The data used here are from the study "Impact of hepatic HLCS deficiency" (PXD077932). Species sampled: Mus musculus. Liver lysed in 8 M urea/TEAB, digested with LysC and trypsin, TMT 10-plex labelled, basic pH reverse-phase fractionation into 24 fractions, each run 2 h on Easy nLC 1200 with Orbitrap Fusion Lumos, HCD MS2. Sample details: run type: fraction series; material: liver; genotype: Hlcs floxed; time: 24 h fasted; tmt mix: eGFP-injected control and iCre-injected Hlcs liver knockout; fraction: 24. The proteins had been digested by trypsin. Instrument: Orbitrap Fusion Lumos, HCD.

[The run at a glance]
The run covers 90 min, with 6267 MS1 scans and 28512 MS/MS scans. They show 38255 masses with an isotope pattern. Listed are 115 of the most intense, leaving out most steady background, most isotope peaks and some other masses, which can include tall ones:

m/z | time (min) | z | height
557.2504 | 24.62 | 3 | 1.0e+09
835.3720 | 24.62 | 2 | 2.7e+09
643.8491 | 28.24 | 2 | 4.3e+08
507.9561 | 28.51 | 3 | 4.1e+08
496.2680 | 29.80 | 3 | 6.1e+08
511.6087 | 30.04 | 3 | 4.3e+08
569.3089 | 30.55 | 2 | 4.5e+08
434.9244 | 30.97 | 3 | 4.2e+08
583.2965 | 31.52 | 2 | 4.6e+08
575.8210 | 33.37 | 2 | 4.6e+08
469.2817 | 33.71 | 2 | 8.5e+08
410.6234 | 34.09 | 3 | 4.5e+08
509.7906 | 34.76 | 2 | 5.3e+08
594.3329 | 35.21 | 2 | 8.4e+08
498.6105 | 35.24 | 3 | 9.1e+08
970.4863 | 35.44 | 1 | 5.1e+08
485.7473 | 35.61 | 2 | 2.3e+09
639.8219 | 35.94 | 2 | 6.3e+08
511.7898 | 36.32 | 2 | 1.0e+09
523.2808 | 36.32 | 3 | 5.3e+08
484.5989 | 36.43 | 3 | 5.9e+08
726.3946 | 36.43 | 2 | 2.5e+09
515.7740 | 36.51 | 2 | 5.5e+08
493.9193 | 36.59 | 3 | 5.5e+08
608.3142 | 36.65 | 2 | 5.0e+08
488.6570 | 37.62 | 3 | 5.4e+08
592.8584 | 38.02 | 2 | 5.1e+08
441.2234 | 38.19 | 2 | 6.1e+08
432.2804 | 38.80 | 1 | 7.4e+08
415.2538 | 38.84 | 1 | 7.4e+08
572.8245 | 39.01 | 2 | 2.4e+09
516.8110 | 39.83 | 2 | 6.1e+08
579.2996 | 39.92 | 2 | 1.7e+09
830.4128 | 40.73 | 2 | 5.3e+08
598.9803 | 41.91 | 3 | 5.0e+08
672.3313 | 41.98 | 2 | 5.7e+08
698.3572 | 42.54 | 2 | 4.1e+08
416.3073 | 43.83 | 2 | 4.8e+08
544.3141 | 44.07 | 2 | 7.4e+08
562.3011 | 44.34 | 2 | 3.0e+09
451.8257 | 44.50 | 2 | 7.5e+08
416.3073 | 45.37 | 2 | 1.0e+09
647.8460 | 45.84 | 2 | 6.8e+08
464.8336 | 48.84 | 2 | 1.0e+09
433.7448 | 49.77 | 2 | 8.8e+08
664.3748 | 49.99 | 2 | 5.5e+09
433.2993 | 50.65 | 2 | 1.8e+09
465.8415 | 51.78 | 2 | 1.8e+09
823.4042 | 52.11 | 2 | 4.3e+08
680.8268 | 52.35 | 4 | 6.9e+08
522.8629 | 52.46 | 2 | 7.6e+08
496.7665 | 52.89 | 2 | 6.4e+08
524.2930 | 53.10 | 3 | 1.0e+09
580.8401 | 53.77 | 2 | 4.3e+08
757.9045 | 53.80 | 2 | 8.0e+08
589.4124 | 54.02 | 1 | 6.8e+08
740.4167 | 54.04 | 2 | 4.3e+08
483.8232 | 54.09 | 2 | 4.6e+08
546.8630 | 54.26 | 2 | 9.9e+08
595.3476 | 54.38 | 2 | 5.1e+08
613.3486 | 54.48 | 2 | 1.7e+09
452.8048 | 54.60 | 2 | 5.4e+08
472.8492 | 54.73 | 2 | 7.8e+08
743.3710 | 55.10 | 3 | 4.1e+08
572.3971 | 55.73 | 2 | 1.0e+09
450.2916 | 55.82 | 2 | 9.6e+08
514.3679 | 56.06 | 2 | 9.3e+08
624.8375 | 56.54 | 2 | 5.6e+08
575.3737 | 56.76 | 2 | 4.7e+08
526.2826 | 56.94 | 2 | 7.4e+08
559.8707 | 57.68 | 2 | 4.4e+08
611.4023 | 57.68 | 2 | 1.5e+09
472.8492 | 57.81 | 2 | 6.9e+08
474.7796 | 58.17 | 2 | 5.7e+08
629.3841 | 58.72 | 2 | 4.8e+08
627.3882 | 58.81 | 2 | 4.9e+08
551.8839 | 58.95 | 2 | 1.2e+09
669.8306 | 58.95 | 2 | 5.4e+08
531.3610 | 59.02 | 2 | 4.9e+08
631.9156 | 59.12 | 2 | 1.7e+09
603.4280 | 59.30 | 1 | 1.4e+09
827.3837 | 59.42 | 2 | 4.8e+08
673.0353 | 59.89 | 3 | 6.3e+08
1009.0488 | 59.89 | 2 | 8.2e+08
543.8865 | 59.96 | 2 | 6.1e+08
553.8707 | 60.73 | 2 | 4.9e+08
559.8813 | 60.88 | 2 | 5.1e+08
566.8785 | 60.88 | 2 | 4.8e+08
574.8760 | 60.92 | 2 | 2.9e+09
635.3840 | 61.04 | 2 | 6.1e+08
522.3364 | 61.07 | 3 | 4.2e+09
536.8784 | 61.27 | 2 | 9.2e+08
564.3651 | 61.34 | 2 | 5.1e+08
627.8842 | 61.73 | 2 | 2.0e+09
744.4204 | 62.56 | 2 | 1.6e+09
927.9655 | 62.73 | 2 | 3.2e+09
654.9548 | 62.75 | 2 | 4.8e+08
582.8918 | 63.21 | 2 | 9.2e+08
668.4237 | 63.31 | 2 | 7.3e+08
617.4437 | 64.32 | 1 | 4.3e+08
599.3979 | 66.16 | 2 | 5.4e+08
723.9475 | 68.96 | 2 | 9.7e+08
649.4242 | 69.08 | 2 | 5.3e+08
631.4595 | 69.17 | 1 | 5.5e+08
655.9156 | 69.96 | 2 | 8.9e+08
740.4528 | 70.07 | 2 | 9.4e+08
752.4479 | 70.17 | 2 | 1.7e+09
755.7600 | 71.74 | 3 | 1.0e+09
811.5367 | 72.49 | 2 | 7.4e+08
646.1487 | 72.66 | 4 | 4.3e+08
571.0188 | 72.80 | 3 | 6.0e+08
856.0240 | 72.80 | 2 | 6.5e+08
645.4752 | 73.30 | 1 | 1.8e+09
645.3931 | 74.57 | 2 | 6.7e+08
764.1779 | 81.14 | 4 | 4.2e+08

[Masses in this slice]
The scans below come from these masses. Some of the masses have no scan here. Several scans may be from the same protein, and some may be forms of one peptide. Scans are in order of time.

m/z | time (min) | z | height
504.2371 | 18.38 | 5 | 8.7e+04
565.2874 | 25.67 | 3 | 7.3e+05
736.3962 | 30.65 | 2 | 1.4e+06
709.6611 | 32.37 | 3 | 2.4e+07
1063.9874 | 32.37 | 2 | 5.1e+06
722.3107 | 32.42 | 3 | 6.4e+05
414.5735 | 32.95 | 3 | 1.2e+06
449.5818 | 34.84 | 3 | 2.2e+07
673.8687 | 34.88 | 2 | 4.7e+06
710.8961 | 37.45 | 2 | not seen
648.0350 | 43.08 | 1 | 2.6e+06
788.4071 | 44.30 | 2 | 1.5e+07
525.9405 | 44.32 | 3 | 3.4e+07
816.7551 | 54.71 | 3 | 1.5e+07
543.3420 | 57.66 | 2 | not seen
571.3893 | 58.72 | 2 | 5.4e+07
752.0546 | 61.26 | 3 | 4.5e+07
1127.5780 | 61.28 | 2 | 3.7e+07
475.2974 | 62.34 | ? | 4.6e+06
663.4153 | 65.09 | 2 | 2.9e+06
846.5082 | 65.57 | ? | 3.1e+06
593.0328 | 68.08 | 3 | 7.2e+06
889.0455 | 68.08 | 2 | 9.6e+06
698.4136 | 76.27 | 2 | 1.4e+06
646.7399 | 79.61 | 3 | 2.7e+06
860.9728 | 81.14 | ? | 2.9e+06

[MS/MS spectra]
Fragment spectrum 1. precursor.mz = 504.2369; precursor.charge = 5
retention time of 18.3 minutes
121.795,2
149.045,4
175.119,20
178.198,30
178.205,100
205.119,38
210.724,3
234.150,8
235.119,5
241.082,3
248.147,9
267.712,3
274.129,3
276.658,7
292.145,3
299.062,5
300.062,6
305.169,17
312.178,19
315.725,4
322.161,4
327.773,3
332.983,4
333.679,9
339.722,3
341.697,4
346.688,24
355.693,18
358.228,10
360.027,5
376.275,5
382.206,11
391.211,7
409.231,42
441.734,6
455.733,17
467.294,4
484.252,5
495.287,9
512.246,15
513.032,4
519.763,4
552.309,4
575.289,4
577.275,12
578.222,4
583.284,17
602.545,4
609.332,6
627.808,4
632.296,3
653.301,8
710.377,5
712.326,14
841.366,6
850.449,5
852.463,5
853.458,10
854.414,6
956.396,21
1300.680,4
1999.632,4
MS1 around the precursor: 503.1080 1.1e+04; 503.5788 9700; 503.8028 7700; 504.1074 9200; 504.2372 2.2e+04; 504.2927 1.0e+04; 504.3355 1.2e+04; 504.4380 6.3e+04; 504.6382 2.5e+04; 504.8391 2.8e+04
Candidate: [+229.1629]-GAHGGTAEQDPREEAEEDPHR
Posterior probability: 99%
From: Band 4.1-like protein 2 (Epb41l2, O70318)
Fragment assignments: 175.119 = y1+, 312.178 = y2+, 409.231 = y3+, 205.119 = y3++, 653.301 = y5+, 358.228 = b2+, 495.287 = b3+, 248.147 = b3++, 552.309 = b4+, 276.658 = b4++, 609.332 = b5+, 305.169 = b5++, 710.377 = b6+, 355.693 = b6++, 391.211 = b7++, 455.733 = b8++, 519.763 = b9++, 577.275 = b10++, 346.688 = b6-H2O++, 382.206 = b7-H2O++, 467.294 = a3+, 235.119 = internal PH, 512.246 = internal PREE, 583.284 = internal PREEA, 712.326 = internal PREEAE

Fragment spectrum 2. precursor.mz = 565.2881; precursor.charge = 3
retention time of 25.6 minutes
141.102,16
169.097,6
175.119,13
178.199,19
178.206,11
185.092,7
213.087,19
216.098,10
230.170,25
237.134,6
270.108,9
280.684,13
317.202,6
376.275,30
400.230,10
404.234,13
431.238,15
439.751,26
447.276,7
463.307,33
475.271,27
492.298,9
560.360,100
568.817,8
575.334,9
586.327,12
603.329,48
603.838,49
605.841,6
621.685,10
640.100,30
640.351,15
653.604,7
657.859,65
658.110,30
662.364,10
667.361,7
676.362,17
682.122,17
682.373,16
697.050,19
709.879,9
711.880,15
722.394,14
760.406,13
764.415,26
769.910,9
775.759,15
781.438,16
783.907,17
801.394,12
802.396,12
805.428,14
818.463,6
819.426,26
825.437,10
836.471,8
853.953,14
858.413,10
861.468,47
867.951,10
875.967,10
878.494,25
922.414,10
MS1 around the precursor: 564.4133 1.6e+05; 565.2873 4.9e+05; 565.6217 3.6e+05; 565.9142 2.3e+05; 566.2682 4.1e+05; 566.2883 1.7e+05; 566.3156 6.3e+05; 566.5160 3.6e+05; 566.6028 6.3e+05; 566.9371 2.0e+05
Candidate: [+229.1629]-SSAQM[+15.9949]DGPDPSK[+229.1629]
Posterior probability: 99%
From: Nicotinamide/nicotinic acid mononucleotide adenylyltransferase 3 (Nmnat3, Q99JR6)
Fragment assignments: 376.275 = y1+, 463.307 = y2+, 560.360 = y3+, 280.684 = y3++, 317.202 = b1+, 404.234 = b2+, 475.271 = b3+, 603.329 = b4+, 922.414 = b7+, 801.394 = b6-CH4SO+, 858.413 = b7-CH4SO+, 447.276 = a3+, 575.334 = a4+, 270.108 = internal DGP, 230.170 = cleaved tag

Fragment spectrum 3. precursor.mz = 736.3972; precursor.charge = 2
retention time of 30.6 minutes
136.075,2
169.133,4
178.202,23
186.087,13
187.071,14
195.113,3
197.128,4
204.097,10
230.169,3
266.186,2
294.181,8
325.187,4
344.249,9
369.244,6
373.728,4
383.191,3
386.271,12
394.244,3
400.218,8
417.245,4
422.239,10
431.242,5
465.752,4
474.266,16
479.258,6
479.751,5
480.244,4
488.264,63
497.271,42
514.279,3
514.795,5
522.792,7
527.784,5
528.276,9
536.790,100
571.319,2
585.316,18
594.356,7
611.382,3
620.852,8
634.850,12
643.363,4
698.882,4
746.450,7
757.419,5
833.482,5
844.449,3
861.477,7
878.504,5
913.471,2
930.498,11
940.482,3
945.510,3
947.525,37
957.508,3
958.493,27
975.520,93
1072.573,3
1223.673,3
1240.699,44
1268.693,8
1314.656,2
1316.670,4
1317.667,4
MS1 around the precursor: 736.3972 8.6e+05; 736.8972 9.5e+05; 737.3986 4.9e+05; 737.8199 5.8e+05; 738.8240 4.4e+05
Candidate: [+229.1629]-RPQYSNPPVQG
Posterior probability: 99%
From: Y-box-binding protein 1 (Ybx1, P62960)
Fragment assignments: 204.097 = y2+, 400.218 = y4+, 497.271 = y5+, 386.271 = b1+, 611.382 = b3+, 861.477 = b5+, 431.242 = b5++, 975.520 = b6+, 488.264 = b6++, 1072.573 = b7+, 536.790 = b7++, 585.316 = b8++, 1268.693 = b9+, 634.850 = b9++, 698.882 = b10++, 186.087 = y2-H2O+, 187.071 = y2-NH3+, 383.191 = y4-NH3+, 480.244 = y5-NH3+, 594.356 = b3-NH3+, 757.419 = b4-NH3+, 844.449 = b5-NH3+, 422.239 = b5-H2O++, 957.508 = b6-H2O+, 958.493 = b6-NH3+, 479.258 = b6-H2O++, 479.751 = b6-NH3++, 527.784 = b7-H2O++, 528.276 = b7-NH3++, 833.482 = a5+, 947.525 = a6+, 1240.699 = a9+, 169.133 = internal PV-CO, 195.113 = internal PP, 197.128 = internal PV, 294.181 = internal PPV, 325.187 = internal PVQ, 136.075 = immonium Y, 230.169 = cleaved tag

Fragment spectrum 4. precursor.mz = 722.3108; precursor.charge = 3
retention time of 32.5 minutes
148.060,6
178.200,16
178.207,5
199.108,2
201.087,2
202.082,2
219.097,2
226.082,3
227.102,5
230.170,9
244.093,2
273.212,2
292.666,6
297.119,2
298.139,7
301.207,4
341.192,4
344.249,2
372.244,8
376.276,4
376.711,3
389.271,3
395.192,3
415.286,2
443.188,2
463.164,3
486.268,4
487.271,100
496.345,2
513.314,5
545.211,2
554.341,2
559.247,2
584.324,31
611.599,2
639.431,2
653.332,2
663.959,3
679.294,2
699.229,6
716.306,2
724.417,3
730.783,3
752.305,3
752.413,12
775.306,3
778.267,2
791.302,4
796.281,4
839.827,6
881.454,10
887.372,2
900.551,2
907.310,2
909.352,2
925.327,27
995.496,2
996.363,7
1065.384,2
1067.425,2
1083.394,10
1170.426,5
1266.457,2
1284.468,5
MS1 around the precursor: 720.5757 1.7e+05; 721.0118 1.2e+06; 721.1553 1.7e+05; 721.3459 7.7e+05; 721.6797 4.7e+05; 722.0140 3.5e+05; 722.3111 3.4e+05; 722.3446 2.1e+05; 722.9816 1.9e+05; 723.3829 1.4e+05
Candidate: [+229.1629]-AADPPAENSSAPEAEQGGAE plus a calcium ion in place of two protons (+37.947 Da), site not determined
Posterior probability: 90%
From: Y-box-binding protein 1 (Ybx1, P62960)
Fragment assignments: 148.060 = y1+, 219.097 = y2+, 925.327 = y9+, 996.363 = y10+, 1083.394 = y11+, 1170.426 = y12+, 1284.468 = y13+, 301.207 = b1+, 372.244 = b2+, 487.271 = b3+, 584.324 = b4+, 752.413 = b6+, 881.454 = b7+, 995.496 = b8+, 201.087 = y2-H2O+, 443.188 = y5-H2O+, 907.310 = y9-H2O+, 1065.384 = y11-H2O+, 1266.457 = y13-H2O+, 273.212 = a1+, 344.249 = a2+, 724.417 = a6+, 716.306 = precursor-H2O+++, 202.082 = internal NS, 226.082 = internal EN-H2O, 244.093 = internal EN, 298.139 = internal PAE, 395.192 = internal PPAE, 230.170 = cleaved tag

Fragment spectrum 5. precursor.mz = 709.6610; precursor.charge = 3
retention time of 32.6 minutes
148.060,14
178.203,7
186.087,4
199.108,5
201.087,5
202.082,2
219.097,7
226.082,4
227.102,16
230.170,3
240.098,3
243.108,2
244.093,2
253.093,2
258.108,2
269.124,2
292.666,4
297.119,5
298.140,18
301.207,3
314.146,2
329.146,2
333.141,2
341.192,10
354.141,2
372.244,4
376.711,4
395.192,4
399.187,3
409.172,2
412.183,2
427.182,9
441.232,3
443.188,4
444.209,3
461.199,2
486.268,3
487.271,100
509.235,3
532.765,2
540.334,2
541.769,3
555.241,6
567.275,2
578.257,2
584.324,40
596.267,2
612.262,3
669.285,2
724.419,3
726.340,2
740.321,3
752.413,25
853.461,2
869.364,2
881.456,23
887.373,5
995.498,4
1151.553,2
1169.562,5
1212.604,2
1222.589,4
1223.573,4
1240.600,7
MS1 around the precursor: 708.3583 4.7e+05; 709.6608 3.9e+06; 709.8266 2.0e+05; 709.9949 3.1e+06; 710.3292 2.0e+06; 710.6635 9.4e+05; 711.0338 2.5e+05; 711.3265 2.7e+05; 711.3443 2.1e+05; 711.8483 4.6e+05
Compared with scan 4, the neutral mass is about 37.95 Da lighter. Recurring here: scan 4's b2+, b3+, b4+, b6+, b7+, b8+, y1+ and y2+. Shifted by that mass: scan 4's y9+ to 887.373.
Candidate: [+229.1629]-AADPPAENSSAPEAEQGGAE
Posterior probability: 99%
From: Y-box-binding protein 1 (Ybx1, P62960)
Fragment assignments: 148.060 = y1+, 219.097 = y2+, 333.141 = y4+, 461.199 = y5+, 887.373 = y9+, 301.207 = b1+, 372.244 = b2+, 487.271 = b3+, 584.324 = b4+, 752.413 = b6+, 881.456 = b7+, 995.498 = b8+, 1169.562 = b10+, 1240.600 = b11+, 201.087 = y2-H2O+, 258.108 = y3-H2O+, 443.188 = y5-H2O+, 869.364 = y9-H2O+, 1151.553 = b10-H2O+, 1222.589 = b11-H2O+, 1223.573 = b11-NH3+, 724.419 = a6+, 853.461 = a7+, 1212.604 = a11+, 186.087 = internal QG, 199.108 = internal PE-CO, 202.082 = internal NS, 226.082 = internal EN-H2O, 227.102 = internal PE, 243.108 = internal QGG, 244.093 = internal EN, 298.140 = internal PAE, 314.146 = internal QGGA, 329.146 = internal AEQ, 395.192 = internal PPAE, 412.183 = internal PAEN, 427.182 = internal PEAE, 509.235 = internal PPAEN, 555.241 = internal PEAEQ, 596.267 = internal PPAENS, 612.262 = internal PEAEQG, 230.170 = cleaved tag

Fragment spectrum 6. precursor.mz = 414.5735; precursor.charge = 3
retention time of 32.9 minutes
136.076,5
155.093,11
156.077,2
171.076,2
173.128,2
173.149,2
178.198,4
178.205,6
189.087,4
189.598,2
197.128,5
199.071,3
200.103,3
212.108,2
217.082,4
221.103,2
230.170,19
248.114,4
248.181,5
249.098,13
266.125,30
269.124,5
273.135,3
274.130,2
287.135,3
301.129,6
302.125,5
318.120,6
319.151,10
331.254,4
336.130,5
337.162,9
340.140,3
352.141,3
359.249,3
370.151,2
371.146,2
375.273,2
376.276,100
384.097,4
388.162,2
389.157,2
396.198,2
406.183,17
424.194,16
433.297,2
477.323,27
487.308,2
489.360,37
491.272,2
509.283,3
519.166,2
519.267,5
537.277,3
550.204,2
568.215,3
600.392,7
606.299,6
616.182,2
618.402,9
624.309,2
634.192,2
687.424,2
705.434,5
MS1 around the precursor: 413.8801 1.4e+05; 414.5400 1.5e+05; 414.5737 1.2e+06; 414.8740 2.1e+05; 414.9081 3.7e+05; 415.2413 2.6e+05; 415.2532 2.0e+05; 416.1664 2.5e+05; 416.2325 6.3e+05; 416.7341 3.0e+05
Candidate: HQASISELK[+229.1629]
Posterior probability: 99%
From: Band 4.1-like protein 2 (Epb41l2, O70318)
Fragment assignments: 376.276 = y1+, 489.360 = y2+, 618.402 = y3+, 705.434 = y4+, 266.125 = b2+, 337.162 = b3+, 424.194 = b4+, 537.277 = b5+, 624.309 = b6+, 359.249 = y1-NH3+, 600.392 = y3-H2O+, 687.424 = y4-H2O+, 248.114 = b2-H2O+, 249.098 = b2-NH3+, 319.151 = b3-H2O+, 406.183 = b4-H2O+, 519.267 = b5-H2O+, 606.299 = b6-H2O+, 396.198 = a4+, 509.283 = a5+, 189.087 = internal SE-CO, 199.071 = internal SE-H2O, 200.103 = internal QA, 217.082 = internal SE, 269.124 = internal QAS-H2O, 287.135 = internal QAS, 230.170 = cleaved tag

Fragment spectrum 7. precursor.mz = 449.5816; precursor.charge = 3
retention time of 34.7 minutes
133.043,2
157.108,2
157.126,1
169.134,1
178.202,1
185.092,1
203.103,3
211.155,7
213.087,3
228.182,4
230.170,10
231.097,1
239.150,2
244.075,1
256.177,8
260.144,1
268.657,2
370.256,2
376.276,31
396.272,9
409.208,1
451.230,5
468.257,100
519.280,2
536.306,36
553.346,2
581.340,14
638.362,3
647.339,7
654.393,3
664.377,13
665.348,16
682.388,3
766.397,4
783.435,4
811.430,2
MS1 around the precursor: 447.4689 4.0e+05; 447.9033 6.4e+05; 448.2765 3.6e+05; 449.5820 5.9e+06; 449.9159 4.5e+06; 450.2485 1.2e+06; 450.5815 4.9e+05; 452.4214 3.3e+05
Candidate: RVPDITEC[+57.0215]K[+229.1629]
Posterior probability: 99%
From: NADH dehydrogenase [ubiquinone] 1 beta subcomplex subunit 10 (Ndufb10, Q9DCS9)
Fragment assignments: 376.276 = y1+, 536.306 = y2+, 268.657 = y2++, 665.348 = y3+, 766.397 = y4+, 256.177 = b2+, 468.257 = b4+, 581.340 = b5+, 682.388 = b6+, 811.430 = b7+, 519.280 = y2-NH3+, 260.144 = y2-NH3++, 647.339 = y3-H2O+, 239.150 = b2-NH3+, 451.230 = b4-NH3+, 664.377 = b6-H2O+, 228.182 = a2+, 553.346 = a5+, 654.393 = a6+, 783.435 = a7+, 185.092 = internal PD-CO, 203.103 = internal TE-CO, 213.087 = internal PD, 231.097 = internal TE, 133.043 = immonium C(cam), 230.170 = cleaved tag

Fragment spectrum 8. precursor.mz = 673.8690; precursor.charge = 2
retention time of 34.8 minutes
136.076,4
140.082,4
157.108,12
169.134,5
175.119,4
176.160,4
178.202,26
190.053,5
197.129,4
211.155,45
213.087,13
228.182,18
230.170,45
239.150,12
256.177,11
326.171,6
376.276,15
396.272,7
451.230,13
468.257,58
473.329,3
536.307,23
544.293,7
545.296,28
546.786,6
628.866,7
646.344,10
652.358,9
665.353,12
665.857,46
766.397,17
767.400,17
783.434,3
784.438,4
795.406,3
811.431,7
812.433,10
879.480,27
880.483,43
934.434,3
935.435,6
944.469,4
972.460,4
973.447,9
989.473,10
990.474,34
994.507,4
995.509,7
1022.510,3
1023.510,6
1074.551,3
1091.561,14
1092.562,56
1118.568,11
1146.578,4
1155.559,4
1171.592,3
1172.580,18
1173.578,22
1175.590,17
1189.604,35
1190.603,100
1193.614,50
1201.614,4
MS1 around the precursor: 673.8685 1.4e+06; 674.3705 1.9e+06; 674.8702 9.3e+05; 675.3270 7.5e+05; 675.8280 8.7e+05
The same neutral mass as scan 7, in a different charge state and at about the same time. Recurring here: that scan's b2+, b4+, b7+, y1+, y2+, y3+ and y4+.
Candidate: RVPDITEC[+57.0215]K[+229.1629]
Posterior probability: 99%
From: NADH dehydrogenase [ubiquinone] 1 beta subcomplex subunit 10 (Ndufb10, Q9DCS9)
Fragment assignments: 376.276 = y1+, 536.307 = y2+, 665.353 = y3+, 766.397 = y4+, 879.480 = y5+, 994.507 = y6+, 1091.561 = y7+, 256.177 = b2+, 468.257 = b4+, 811.431 = b7+, 239.150 = b2-NH3+, 451.230 = b4-NH3+, 228.182 = a2+, 783.434 = a7+, 326.171 = internal PDI, 230.170 = cleaved tag

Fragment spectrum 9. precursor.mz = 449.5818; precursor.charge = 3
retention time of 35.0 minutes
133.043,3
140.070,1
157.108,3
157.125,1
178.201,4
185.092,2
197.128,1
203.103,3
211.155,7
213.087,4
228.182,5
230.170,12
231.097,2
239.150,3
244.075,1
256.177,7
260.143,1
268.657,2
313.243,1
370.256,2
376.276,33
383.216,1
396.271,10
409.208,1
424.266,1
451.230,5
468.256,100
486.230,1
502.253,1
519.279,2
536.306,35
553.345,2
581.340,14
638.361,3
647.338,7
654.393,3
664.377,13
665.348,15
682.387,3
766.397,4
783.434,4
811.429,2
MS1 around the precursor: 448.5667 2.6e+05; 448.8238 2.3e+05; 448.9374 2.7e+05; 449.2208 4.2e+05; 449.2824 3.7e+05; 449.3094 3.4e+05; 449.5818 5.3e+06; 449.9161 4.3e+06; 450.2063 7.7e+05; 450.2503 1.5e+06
The same neutral mass as scan 8, in a different charge state and at about the same time. Shared peaks include scan 8's b2+, b4+, b7+, y1+, y2+, y3+ and y4+.
Candidate: RVPDITEC[+57.0215]K[+229.1629]
Posterior probability: 99%
From: NADH dehydrogenase [ubiquinone] 1 beta subcomplex subunit 10 (Ndufb10, Q9DCS9)
Fragment assignments: 376.276 = y1+, 536.306 = y2+, 268.657 = y2++, 665.348 = y3+, 766.397 = y4+, 256.177 = b2+, 468.256 = b4+, 581.340 = b5+, 682.387 = b6+, 811.429 = b7+, 486.230 = b8++, 519.279 = y2-NH3+, 260.143 = y2-NH3++, 647.338 = y3-H2O+, 239.150 = b2-NH3+, 451.230 = b4-NH3+, 664.377 = b6-H2O+, 228.182 = a2+, 553.345 = a5+, 654.393 = a6+, 783.434 = a7+, 185.092 = internal PD-CO, 197.128 = internal VP, 203.103 = internal TE-CO, 213.087 = internal PD, 231.097 = internal TE, 133.043 = immonium C(cam), 230.170 = cleaved tag

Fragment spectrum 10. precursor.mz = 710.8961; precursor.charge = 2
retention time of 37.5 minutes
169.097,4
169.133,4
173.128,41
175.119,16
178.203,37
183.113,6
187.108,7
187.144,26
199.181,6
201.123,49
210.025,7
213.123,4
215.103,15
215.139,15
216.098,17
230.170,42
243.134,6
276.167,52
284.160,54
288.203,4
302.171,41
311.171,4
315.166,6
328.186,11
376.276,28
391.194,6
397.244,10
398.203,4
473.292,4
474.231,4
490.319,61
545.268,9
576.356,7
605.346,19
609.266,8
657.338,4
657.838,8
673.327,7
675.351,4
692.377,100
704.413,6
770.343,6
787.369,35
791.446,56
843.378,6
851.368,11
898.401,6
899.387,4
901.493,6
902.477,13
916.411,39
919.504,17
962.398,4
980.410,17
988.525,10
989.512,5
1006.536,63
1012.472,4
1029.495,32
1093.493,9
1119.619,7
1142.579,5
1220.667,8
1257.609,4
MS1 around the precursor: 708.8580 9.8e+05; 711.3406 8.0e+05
Candidate: not identified

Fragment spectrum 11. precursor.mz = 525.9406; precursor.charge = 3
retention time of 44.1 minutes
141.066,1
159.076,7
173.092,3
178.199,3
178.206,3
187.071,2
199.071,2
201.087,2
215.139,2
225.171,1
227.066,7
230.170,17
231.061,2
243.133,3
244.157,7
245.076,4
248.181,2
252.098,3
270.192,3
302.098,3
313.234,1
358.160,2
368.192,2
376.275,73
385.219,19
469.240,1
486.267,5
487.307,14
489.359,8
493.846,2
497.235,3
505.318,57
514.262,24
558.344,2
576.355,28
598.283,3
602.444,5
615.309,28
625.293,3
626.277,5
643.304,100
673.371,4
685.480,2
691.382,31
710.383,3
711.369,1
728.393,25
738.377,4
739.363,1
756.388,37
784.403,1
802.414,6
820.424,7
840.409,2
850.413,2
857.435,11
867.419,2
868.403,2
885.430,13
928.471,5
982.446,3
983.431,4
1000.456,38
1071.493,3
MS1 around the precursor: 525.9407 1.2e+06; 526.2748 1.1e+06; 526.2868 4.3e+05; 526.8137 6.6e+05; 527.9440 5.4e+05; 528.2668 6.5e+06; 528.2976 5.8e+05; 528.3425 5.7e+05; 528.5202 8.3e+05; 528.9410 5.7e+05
Candidate: RLDEELEDAEK[+229.1629]
Posterior probability: 99%
From: 26S proteasome non-ATPase regulatory subunit 6 (Psmd6, Q99JI4)
Fragment assignments: 376.275 = y1+, 505.318 = y2+, 576.355 = y3+, 691.382 = y4+, 820.424 = y5+, 270.192 = b2+, 385.219 = b3+, 514.262 = b4+, 643.304 = b5+, 756.388 = b6+, 885.430 = b7+, 1000.456 = b8+, 1071.493 = b9+, 487.307 = y2-H2O+, 244.157 = y2-H2O++, 558.344 = y3-H2O+, 673.371 = y4-H2O+, 802.414 = y5-H2O+, 368.192 = b3-NH3+, 497.235 = b4-NH3+, 625.293 = b5-H2O+, 626.277 = b5-NH3+, 738.377 = b6-H2O+, 739.363 = b6-NH3+, 867.419 = b7-H2O+, 868.403 = b7-NH3+, 982.446 = b8-H2O+, 983.431 = b8-NH3+, 486.267 = a4+, 615.309 = a5+, 728.393 = a6+, 857.435 = a7+, 159.076 = internal DA-CO, 173.092 = internal AE-CO, 187.071 = internal DA, 201.087 = internal AE, 215.139 = internal EL-CO, 227.066 = internal DE-H2O, 243.133 = internal EL, 245.076 = internal DE, 358.160 = internal LDE, 230.170 = cleaved tag

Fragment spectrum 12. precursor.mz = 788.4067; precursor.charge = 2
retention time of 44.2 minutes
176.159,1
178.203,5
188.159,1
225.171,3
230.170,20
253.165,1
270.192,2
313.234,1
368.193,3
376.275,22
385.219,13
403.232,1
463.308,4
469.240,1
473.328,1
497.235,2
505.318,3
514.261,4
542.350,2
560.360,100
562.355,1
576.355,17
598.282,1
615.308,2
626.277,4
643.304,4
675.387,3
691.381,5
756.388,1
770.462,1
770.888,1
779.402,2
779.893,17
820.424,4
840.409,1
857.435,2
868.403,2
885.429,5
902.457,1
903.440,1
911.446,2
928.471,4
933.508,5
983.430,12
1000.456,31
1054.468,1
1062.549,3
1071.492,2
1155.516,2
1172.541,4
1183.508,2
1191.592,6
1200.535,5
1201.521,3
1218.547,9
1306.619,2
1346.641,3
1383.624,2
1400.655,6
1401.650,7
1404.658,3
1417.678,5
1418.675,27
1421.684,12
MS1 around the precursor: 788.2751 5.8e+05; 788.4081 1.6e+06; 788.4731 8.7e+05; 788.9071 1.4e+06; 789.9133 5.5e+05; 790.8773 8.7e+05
Same neutral mass as scan 11, in a different charge state and at about the same time. Shared peaks include that scan's b7+, b8+, b9+, y1+, y2+, y3+, y4+ and y5+.
Candidate: RLDEELEDAEK[+229.1629]
Posterior probability: 99%
From: 26S proteasome non-ATPase regulatory subunit 6 (Psmd6, Q99JI4)
Fragment assignments: 376.275 = y1+, 505.318 = y2+, 576.355 = y3+, 691.381 = y4+, 820.424 = y5+, 933.508 = y6+, 1062.549 = y7+, 1191.592 = y8+, 1306.619 = y9+, 270.192 = b2+, 385.219 = b3+, 514.261 = b4+, 643.304 = b5+, 756.388 = b6+, 885.429 = b7+, 1000.456 = b8+, 1071.492 = b9+, 1200.535 = b10+, 253.165 = b2-NH3+, 368.193 = b3-NH3+, 497.235 = b4-NH3+, 626.277 = b5-NH3+, 868.403 = b7-NH3+, 983.430 = b8-NH3+, 1054.468 = b9-NH3+, 1183.508 = b10-NH3+, 615.308 = a5+, 857.435 = a7+, 1172.541 = a10+, 779.402 = precursor-H2O++, 779.893 = precursor-NH3++, 230.170 = cleaved tag

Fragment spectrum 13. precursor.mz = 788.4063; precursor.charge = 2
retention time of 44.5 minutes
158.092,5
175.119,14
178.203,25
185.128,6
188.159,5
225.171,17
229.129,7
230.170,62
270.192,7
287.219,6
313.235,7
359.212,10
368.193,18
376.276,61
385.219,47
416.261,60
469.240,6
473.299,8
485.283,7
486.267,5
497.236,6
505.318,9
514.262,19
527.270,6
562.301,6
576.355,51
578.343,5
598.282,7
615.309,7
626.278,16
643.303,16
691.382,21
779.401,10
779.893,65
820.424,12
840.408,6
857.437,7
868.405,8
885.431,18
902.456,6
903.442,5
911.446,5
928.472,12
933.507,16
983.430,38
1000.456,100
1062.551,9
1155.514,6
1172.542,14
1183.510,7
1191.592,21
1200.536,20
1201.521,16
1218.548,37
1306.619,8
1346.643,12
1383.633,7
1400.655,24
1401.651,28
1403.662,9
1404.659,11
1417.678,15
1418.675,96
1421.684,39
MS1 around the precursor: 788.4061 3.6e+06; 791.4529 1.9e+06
The same precursor as scan 12 and at about the same time. Recurring here: scan 12's y2+, y3+, y4+, y5+, y6+, y7+, y8+ and y9+.
Candidate: RLDEELEDAEK[+229.1629]
Posterior probability: 99%
From: 26S proteasome non-ATPase regulatory subunit 6 (Psmd6, Q99JI4)
Fragment assignments: 376.276 = y1+, 505.318 = y2+, 576.355 = y3+, 691.382 = y4+, 820.424 = y5+, 933.507 = y6+, 1062.551 = y7+, 1191.592 = y8+, 1306.619 = y9+, 270.192 = b2+, 385.219 = b3+, 514.262 = b4+, 643.303 = b5+, 885.431 = b7+, 1000.456 = b8+, 1200.536 = b10+, 368.193 = b3-NH3+, 497.236 = b4-NH3+, 626.278 = b5-NH3+, 868.405 = b7-NH3+, 983.430 = b8-NH3+, 1183.510 = b10-NH3+, 486.267 = a4+, 615.309 = a5+, 857.437 = a7+, 1172.542 = a10+, 779.401 = precursor-H2O++, 779.893 = precursor-NH3++, 230.170 = cleaved tag

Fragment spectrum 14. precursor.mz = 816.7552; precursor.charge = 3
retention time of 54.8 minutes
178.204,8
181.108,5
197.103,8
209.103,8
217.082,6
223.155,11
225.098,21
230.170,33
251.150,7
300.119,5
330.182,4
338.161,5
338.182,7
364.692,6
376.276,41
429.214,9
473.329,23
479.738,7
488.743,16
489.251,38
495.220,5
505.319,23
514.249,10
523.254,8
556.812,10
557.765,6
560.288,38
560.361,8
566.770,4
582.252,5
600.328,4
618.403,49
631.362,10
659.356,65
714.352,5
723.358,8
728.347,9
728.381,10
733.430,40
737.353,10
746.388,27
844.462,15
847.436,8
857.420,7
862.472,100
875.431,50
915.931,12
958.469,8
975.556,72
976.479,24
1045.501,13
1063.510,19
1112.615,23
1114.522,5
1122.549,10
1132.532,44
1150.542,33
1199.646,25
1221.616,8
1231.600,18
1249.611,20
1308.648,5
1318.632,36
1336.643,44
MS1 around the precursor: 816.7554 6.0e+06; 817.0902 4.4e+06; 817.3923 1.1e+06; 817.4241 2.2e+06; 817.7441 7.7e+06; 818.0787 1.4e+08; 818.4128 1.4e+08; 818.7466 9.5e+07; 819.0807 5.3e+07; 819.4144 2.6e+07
Candidate: [+229.1629]-GSDAVSETSSVSHIEDLEK[+229.1629]
Posterior probability: 99%
From: Pyridoxal-dependent decarboxylase domain-containing protein 1 (Pdxdc1, Q99K01)
Fragment assignments: 376.276 = y1+, 505.319 = y2+, 618.403 = y3+, 733.430 = y4+, 862.472 = y5+, 975.556 = y6+, 1112.615 = y7+, 556.812 = y7++, 1199.646 = y8+, 600.328 = y8++, 489.251 = b3+, 560.288 = b4+, 659.356 = b5+, 746.388 = b6+, 875.431 = b7+, 976.479 = b8+, 1063.510 = b9+, 1150.542 = b10+, 1249.611 = b11+, 1336.643 = b12+, 737.353 = b13++, 915.931 = b16++, 844.462 = y5-H2O+, 728.381 = b6-H2O+, 857.420 = b7-H2O+, 958.469 = b8-H2O+, 1045.501 = b9-H2O+, 1132.532 = b10-H2O+, 1231.600 = b11-H2O+, 1318.632 = b12-H2O+, 728.347 = b13-H2O++, 631.362 = a5+, 847.436 = a7+, 1122.549 = a10+, 1221.616 = a11+, 1308.648 = a12+, 197.103 = internal SH-CO, 217.082 = internal SE, 223.155 = internal HI-CO, 225.098 = internal SH, 251.150 = internal HI, 338.182 = internal SHI, 495.220 = internal HIED, 230.170 = cleaved tag

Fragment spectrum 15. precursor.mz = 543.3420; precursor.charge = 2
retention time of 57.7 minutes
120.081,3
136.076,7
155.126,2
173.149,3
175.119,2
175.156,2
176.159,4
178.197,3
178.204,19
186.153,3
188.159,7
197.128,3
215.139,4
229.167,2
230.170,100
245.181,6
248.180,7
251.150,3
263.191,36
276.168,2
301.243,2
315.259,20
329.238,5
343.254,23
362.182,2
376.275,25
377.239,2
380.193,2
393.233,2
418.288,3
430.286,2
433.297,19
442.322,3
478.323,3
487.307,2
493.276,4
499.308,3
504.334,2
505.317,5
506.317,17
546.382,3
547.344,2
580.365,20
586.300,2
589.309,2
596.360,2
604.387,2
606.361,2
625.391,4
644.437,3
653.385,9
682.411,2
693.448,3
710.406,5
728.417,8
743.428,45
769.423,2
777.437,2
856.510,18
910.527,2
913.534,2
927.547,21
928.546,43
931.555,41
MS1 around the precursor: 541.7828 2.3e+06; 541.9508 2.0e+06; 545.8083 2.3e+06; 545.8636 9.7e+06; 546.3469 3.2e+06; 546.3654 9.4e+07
Candidate: not identified

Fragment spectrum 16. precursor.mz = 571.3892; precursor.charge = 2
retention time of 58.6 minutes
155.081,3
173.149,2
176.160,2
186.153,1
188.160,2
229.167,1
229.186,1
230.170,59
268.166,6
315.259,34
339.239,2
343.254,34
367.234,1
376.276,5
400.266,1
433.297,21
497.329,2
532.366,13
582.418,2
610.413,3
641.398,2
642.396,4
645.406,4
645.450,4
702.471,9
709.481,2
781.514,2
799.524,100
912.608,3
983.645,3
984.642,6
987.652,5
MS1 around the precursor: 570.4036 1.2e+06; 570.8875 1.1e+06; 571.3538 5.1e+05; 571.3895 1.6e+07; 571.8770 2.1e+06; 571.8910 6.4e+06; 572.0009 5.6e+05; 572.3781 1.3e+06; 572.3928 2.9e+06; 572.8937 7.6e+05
Candidate: [+229.1629]-IPGLVGK[+229.1629]
Posterior probability: 99%
From: Cytochrome P450 (Cyp2d22, Q9JKY7)
Fragment assignments: 376.276 = y1+, 433.297 = y2+, 532.366 = y3+, 645.450 = y4+, 702.471 = y5+, 799.524 = y6+, 400.266 = y6++, 343.254 = b1+, 497.329 = b3+, 610.413 = b4+, 709.481 = b5+, 315.259 = a1+, 582.418 = a4+, 155.081 = internal PG, 268.166 = internal PGL, 367.234 = internal PGLV, 230.170 = cleaved tag

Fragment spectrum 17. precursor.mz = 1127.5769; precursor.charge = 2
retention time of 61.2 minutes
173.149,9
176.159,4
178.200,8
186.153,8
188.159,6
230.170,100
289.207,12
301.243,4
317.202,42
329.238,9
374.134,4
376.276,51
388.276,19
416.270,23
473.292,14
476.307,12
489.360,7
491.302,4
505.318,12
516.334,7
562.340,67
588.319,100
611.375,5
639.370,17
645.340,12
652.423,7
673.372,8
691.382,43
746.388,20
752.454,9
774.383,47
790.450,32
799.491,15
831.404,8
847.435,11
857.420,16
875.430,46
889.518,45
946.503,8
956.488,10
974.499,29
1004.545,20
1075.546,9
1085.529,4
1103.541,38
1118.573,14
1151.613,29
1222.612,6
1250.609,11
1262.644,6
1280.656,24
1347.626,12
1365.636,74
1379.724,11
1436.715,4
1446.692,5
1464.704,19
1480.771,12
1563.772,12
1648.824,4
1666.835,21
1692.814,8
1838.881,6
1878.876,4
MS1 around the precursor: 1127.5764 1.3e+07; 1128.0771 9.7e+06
Candidate: [+229.1629]-SVGDGETVEFDVVEGEK[+229.1629]
Posterior probability: 99%
From: Y-box-binding protein 1 (Ybx1, P62960) (or a close relative)
Fragment assignments: 376.276 = y1+, 505.318 = y2+, 562.340 = y3+, 691.382 = y4+, 790.450 = y5+, 889.518 = y6+, 1004.545 = y7+, 1151.613 = y8+, 1280.656 = y9+, 1379.724 = y10+, 1480.771 = y11+, 1666.835 = y13+, 1838.881 = y15+, 317.202 = b1+, 416.270 = b2+, 473.292 = b3+, 588.319 = b4+, 645.340 = b5+, 774.383 = b6+, 875.430 = b7+, 974.499 = b8+, 1103.541 = b9+, 1250.609 = b10+, 1365.636 = b11+, 1464.704 = b12+, 1563.772 = b13+, 1692.814 = b14+, 1878.876 = b16+, 673.372 = y4-H2O+, 1262.644 = y9-H2O+, 1648.824 = y13-H2O+, 857.420 = b7-H2O+, 956.488 = b8-H2O+, 1085.529 = b9-H2O+, 1347.626 = b11-H2O+, 1446.692 = b12-H2O+, 289.207 = a1+, 388.276 = a2+, 746.388 = a6+, 847.435 = a7+, 946.503 = a8+, 1075.546 = a9+, 1222.612 = a10+, 1436.715 = a12+, 1118.573 = precursor-H2O++, 230.170 = cleaved tag

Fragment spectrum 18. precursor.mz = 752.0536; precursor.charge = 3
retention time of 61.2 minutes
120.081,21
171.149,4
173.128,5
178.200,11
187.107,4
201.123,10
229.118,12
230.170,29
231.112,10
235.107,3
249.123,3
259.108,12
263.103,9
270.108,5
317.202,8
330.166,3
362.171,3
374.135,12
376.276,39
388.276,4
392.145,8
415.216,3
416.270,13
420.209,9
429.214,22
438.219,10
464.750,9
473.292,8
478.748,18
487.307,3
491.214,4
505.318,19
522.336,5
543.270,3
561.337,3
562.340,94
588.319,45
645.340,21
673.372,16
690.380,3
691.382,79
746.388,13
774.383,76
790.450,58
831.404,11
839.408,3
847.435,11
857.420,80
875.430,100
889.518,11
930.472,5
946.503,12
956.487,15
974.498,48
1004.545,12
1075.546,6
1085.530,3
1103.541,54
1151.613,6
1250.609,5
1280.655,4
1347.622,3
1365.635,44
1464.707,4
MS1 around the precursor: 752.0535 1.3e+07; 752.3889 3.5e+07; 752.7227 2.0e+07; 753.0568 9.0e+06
The same neutral mass as scan 17, at another charge and at about the same time. Shared peaks include scan 17's y2+, y3+, y4+, y5+, y6+, y7+, y8+ and y9+.
Candidate: [+229.1629]-SVGDGETVEFDVVEGEK[+229.1629]
Posterior probability: 99%
From: Y-box-binding protein 1 (Ybx1, P62960) (or a close relative)
Fragment assignments: 376.276 = y1+, 505.318 = y2+, 562.340 = y3+, 691.382 = y4+, 790.450 = y5+, 889.518 = y6+, 1004.545 = y7+, 1151.613 = y8+, 1280.655 = y9+, 317.202 = b1+, 416.270 = b2+, 473.292 = b3+, 588.319 = b4+, 645.340 = b5+, 774.383 = b6+, 875.430 = b7+, 974.498 = b8+, 1103.541 = b9+, 1250.609 = b10+, 1365.635 = b11+, 1464.707 = b12+, 487.307 = y2-H2O+, 673.372 = y4-H2O+, 857.420 = b7-H2O+, 956.487 = b8-H2O+, 1085.530 = b9-H2O+, 1347.622 = b11-H2O+, 388.276 = a2+, 746.388 = a6+, 847.435 = a7+, 946.503 = a8+, 1075.546 = a9+, 173.128 = internal TV-CO, 201.123 = internal TV, 229.118 = internal VE, 235.107 = internal FD-CO, 263.103 = internal FD, 330.166 = internal ETV, 362.171 = internal FDV, 374.135 = internal EFD-H2O, 392.145 = internal EFD, 491.214 = internal VEFD, 120.081 = immonium F, 230.170 = cleaved tag

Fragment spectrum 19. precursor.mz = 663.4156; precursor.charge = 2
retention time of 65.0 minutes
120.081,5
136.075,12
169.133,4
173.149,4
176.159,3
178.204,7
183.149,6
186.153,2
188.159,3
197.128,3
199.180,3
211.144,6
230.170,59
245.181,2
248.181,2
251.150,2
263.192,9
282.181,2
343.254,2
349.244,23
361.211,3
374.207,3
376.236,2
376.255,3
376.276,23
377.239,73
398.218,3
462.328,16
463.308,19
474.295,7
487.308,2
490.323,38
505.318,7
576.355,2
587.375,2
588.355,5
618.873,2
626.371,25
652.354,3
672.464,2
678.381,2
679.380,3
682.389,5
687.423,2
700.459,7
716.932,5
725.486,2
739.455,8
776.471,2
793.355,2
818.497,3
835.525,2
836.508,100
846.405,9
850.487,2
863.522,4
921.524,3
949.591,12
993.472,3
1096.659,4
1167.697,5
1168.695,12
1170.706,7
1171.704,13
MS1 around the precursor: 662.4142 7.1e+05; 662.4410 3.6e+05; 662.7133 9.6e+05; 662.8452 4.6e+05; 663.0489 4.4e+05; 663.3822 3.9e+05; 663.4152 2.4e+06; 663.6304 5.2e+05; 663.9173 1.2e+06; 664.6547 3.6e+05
Candidate: [+229.1629]-FIPLYSK[+229.1629]
Posterior probability: 99%
From: Ubiquitin carboxyl-terminal hydrolase 10 (Usp10, P52479)
Fragment assignments: 376.276 = y1+, 463.308 = y2+, 626.371 = y3+, 739.455 = y4+, 836.508 = y5+, 949.591 = y6+, 377.239 = b1+, 490.323 = b2+, 587.375 = b3+, 700.459 = b4+, 863.522 = b5+, 818.497 = y5-H2O+, 349.244 = a1+, 462.328 = a2+, 672.464 = a4+, 835.525 = a5+, 183.149 = internal IP-CO, 211.144 = internal IP, 374.207 = internal PLY, 120.081 = immonium F, 136.075 = immonium Y, 230.170 = cleaved tag

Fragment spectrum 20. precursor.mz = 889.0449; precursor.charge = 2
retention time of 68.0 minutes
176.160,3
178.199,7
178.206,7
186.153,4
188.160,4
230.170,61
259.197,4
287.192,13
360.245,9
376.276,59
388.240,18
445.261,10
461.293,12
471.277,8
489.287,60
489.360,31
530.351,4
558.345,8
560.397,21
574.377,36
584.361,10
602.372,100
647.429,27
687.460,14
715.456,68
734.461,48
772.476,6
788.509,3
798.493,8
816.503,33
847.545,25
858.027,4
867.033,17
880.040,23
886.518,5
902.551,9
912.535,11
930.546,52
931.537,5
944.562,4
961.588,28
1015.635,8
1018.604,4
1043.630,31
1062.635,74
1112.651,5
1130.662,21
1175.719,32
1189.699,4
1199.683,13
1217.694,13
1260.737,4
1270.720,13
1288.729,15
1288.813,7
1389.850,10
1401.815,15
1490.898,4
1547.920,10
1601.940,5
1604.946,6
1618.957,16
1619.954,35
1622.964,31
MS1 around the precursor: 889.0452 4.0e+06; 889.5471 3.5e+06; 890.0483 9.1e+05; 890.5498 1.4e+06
Candidate: [+229.1629]-GTTLITNLSSALK[+229.1629]
Posterior probability: 99%
From: Cytochrome P450 (Cyp2d22, Q9JKY7)
Fragment assignments: 376.276 = y1+, 489.360 = y2+, 560.397 = y3+, 647.429 = y4+, 734.461 = y5+, 847.545 = y6+, 961.588 = y7+, 1062.635 = y8+, 1175.719 = y9+, 1288.813 = y10+, 1389.850 = y11+, 1490.898 = y12+, 287.192 = b1+, 388.240 = b2+, 489.287 = b3+, 602.372 = b4+, 715.456 = b5+, 816.503 = b6+, 930.546 = b7+, 1043.630 = b8+, 1130.662 = b9+, 1217.694 = b10+, 1288.729 = b11+, 1401.815 = b12+, 944.562 = y7-NH3+, 471.277 = b3-H2O+, 584.361 = b4-H2O+, 798.493 = b6-H2O+, 912.535 = b7-H2O+, 1112.651 = b9-H2O+, 1199.683 = b10-H2O+, 1270.720 = b11-H2O+, 259.197 = a1+, 360.245 = a2+, 461.293 = a3+, 574.377 = a4+, 687.460 = a5+, 788.509 = a6+, 902.551 = a7+, 1015.635 = a8+, 1189.699 = a10+, 1260.737 = a11+, 880.040 = precursor-H2O++, 230.170 = cleaved tag

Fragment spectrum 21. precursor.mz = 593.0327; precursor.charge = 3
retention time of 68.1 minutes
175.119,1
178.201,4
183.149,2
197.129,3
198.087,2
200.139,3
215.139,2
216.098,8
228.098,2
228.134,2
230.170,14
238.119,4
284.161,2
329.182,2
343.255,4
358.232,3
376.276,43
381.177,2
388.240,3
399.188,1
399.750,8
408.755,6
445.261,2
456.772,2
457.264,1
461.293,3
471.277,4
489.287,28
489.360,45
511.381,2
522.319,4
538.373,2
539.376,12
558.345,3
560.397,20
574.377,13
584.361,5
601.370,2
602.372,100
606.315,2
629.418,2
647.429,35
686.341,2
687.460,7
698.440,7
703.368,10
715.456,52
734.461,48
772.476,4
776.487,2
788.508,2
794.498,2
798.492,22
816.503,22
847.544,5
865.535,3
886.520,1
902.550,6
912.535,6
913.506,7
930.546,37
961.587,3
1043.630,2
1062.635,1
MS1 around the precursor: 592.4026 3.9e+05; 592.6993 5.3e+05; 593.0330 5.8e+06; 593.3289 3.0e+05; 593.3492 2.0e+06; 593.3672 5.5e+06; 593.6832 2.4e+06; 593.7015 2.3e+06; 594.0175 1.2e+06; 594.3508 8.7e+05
Same neutral mass as scan 20, at another charge and at about the same time. The peaks in common include scan 20's y1+, y2+, y3+, y4+, y5+, y6+, y7+ and y8+.
Candidate: [+229.1629]-GTTLITNLSSALK[+229.1629]
Posterior probability: 99%
From: Cytochrome P450 (Cyp2d22, Q9JKY7)
Fragment assignments: 376.276 = y1+, 489.360 = y2+, 560.397 = y3+, 647.429 = y4+, 734.461 = y5+, 847.544 = y6+, 961.587 = y7+, 1062.635 = y8+, 388.240 = b2+, 489.287 = b3+, 602.372 = b4+, 715.456 = b5+, 816.503 = b6+, 930.546 = b7+, 1043.630 = b8+, 629.418 = y4-H2O+, 471.277 = b3-H2O+, 584.361 = b4-H2O+, 798.492 = b6-H2O+, 912.535 = b7-H2O+, 461.293 = a3+, 574.377 = a4+, 687.460 = a5+, 788.508 = a6+, 902.550 = a7+, 197.129 = internal TL-H2O, 198.087 = internal TN-H2O, 200.139 = internal NL-CO, 215.139 = internal TL, 216.098 = internal TN, 228.134 = internal NL, 329.182 = internal ITN, 230.170 = cleaved tag

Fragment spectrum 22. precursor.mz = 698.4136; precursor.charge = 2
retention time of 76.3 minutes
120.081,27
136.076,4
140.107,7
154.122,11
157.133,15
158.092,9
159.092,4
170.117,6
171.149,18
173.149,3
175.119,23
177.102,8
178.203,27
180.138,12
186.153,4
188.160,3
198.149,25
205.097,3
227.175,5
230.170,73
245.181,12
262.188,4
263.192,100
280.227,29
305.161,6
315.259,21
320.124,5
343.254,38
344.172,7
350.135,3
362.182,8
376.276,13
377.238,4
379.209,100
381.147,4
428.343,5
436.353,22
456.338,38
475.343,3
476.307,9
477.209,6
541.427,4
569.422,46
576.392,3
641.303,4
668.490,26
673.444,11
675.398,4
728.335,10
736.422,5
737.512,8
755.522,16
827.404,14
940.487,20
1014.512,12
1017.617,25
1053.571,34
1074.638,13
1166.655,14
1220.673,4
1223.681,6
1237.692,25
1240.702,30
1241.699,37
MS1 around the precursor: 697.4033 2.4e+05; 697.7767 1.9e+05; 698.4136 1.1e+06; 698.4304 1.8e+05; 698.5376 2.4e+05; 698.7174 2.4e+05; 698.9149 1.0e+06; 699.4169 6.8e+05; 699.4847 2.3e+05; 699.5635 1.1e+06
Candidate: [+229.1629]-LLLVSFDGFR
Posterior probability: 99%
From: Bis(5'-adenosyl)-triphosphatase enpp4 (Enpp4, Q8BTJ4) (or a close relative)
Fragment assignments: 175.119 = y1+, 379.209 = y3+, 641.303 = y5+, 728.335 = y6+, 827.404 = y7+, 940.487 = y8+, 1053.571 = y9+, 343.254 = b1+, 456.338 = b2+, 569.422 = b3+, 668.490 = b4+, 755.522 = b5+, 1017.617 = b7+, 1074.638 = b8+, 158.092 = y1-NH3+, 305.161 = y2-NH3+, 362.182 = y3-NH3+, 477.209 = y4-NH3+, 737.512 = b5-H2O+, 315.259 = a1+, 428.343 = a2+, 541.427 = a3+, 177.102 = internal GF-CO, 205.097 = internal GF, 227.175 = internal LL, 320.124 = internal FDG, 350.135 = internal SFD, 120.081 = immonium F, 230.170 = cleaved tag

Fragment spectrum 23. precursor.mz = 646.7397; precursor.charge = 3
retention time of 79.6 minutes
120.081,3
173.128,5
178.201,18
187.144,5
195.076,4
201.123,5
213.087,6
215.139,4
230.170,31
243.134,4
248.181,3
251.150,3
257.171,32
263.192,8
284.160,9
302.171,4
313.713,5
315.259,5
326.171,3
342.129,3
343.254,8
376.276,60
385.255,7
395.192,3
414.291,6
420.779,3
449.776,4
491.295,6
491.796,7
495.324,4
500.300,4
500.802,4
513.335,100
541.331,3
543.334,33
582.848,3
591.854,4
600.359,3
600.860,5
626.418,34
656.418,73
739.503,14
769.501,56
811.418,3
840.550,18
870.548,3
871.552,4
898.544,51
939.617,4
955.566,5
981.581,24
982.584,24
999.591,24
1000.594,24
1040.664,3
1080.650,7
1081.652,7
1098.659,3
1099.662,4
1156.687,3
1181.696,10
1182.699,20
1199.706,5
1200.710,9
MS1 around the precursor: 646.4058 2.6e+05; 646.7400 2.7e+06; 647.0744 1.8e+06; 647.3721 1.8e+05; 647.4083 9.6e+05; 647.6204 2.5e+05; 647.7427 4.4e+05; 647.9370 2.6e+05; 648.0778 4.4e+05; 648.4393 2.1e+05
Candidate: [+229.1629]-IAELLETVTLIHK[+229.1629]
Posterior probability: 99%
From: Ubiquitin carboxyl-terminal hydrolase 10 (Usp10, P52479)
Fragment assignments: 376.276 = y1+, 513.335 = y2+, 257.171 = y2++, 626.418 = y3+, 313.713 = y3++, 739.503 = y4+, 840.550 = y5+, 420.779 = y5++, 939.617 = y6+, 1040.664 = y7+, 343.254 = b1+, 414.291 = b2+, 543.334 = b3+, 656.418 = b4+, 769.501 = b5+, 898.544 = b6+, 999.591 = b7+, 1098.659 = b8+, 1199.706 = b9+, 495.324 = y2-H2O+, 981.581 = b7-H2O+, 1080.650 = b8-H2O+, 1181.696 = b9-H2O+, 315.259 = a1+, 870.548 = a6+, 173.128 = internal TV-CO, 187.144 = internal TL-CO, 201.123 = internal TV, 215.139 = internal TL, 243.134 = internal EL, 251.150 = internal IH, 284.160 = internal TVT-H2O, 302.171 = internal TVT, 230.170 = cleaved tag, 982.584 = b7-H2O+ M+1, 1000.594 = b7+ M+1, 1081.652 = b8-H2O+ M+1

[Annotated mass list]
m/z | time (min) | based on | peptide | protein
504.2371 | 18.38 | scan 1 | [+229.1629]-GAHGGTAEQDPREEAEEDPHR | Epb41l2
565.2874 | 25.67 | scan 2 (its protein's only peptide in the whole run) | [+229.1629]-SSAQM[+15.9949]DGPDPSK[+229.1629] | Nmnat3 (rests on one peptide)
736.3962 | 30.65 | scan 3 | [+229.1629]-RPQYSNPPVQG | Ybx1
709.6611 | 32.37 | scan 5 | [+229.1629]-AADPPAENSSAPEAEQGGAE | Ybx1
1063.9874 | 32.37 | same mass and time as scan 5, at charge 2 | [+229.1629]-AADPPAENSSAPEAEQGGAE | Ybx1
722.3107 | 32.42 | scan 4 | [+229.1629]-AADPPAENSSAPEAEQGGAE plus a calcium ion in place of two protons (+37.947 Da), site not determined | Ybx1
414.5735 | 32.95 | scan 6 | HQASISELK[+229.1629] | Epb41l2
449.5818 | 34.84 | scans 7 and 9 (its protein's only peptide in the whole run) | RVPDITEC[+57.0215]K[+229.1629] | Ndufb10 (rests on one peptide)
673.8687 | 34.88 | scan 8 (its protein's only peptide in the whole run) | RVPDITEC[+57.0215]K[+229.1629] | Ndufb10 (rests on one peptide)
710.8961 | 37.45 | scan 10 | unknown | -
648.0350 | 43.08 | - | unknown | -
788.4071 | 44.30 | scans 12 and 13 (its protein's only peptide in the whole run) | RLDEELEDAEK[+229.1629] | Psmd6 (rests on one peptide)
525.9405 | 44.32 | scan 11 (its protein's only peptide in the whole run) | RLDEELEDAEK[+229.1629] | Psmd6 (rests on one peptide)
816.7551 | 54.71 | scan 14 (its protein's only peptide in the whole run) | [+229.1629]-GSDAVSETSSVSHIEDLEK[+229.1629] | Pdxdc1 (rests on one peptide)
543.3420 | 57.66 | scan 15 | unknown | -
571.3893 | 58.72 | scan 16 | [+229.1629]-IPGLVGK[+229.1629] | Cyp2d22
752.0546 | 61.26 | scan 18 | [+229.1629]-SVGDGETVEFDVVEGEK[+229.1629] | Ybx1 (or a close relative)
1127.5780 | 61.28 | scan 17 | [+229.1629]-SVGDGETVEFDVVEGEK[+229.1629] | Ybx1 (or a close relative)
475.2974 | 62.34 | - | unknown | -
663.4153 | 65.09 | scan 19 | [+229.1629]-FIPLYSK[+229.1629] | Usp10
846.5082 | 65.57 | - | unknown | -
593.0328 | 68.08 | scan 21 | [+229.1629]-GTTLITNLSSALK[+229.1629] | Cyp2d22
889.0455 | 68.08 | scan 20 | [+229.1629]-GTTLITNLSSALK[+229.1629] | Cyp2d22
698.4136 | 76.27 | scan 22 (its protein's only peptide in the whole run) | [+229.1629]-LLLVSFDGFR | Enpp4 (or a close relative) (rests on one peptide)
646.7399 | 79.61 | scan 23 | [+229.1629]-IAELLETVTLIHK[+229.1629] | Usp10
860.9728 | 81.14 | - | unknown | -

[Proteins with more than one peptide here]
- Scans 1 and 6: 2 peptides of Band 4.1-like protein 2 (Epb41l2, O70318). These scans cover residues 627-635 and 811-831 of its 988 residues.
- Scans 3, 4, 5, 17 and 18: 3 peptides of Y-box-binding protein 1 (Ybx1, P62960). These scans cover residues 100-116, 203-213 and 303-322 of its 322 residues. 1 of the peptides could also come from a close relative.
- Scans 16, 20 and 21: 2 peptides of Cytochrome P450 (Cyp2d22, Q9JKY7). These scans cover residues 236-242 and 395-407 of its 500 residues.
- Scans 19 and 23: 2 peptides of Ubiquitin carboxyl-terminal hydrolase 10 (Usp10, P52479). These scans cover residues 390-402 and 439-445 of its 792 residues.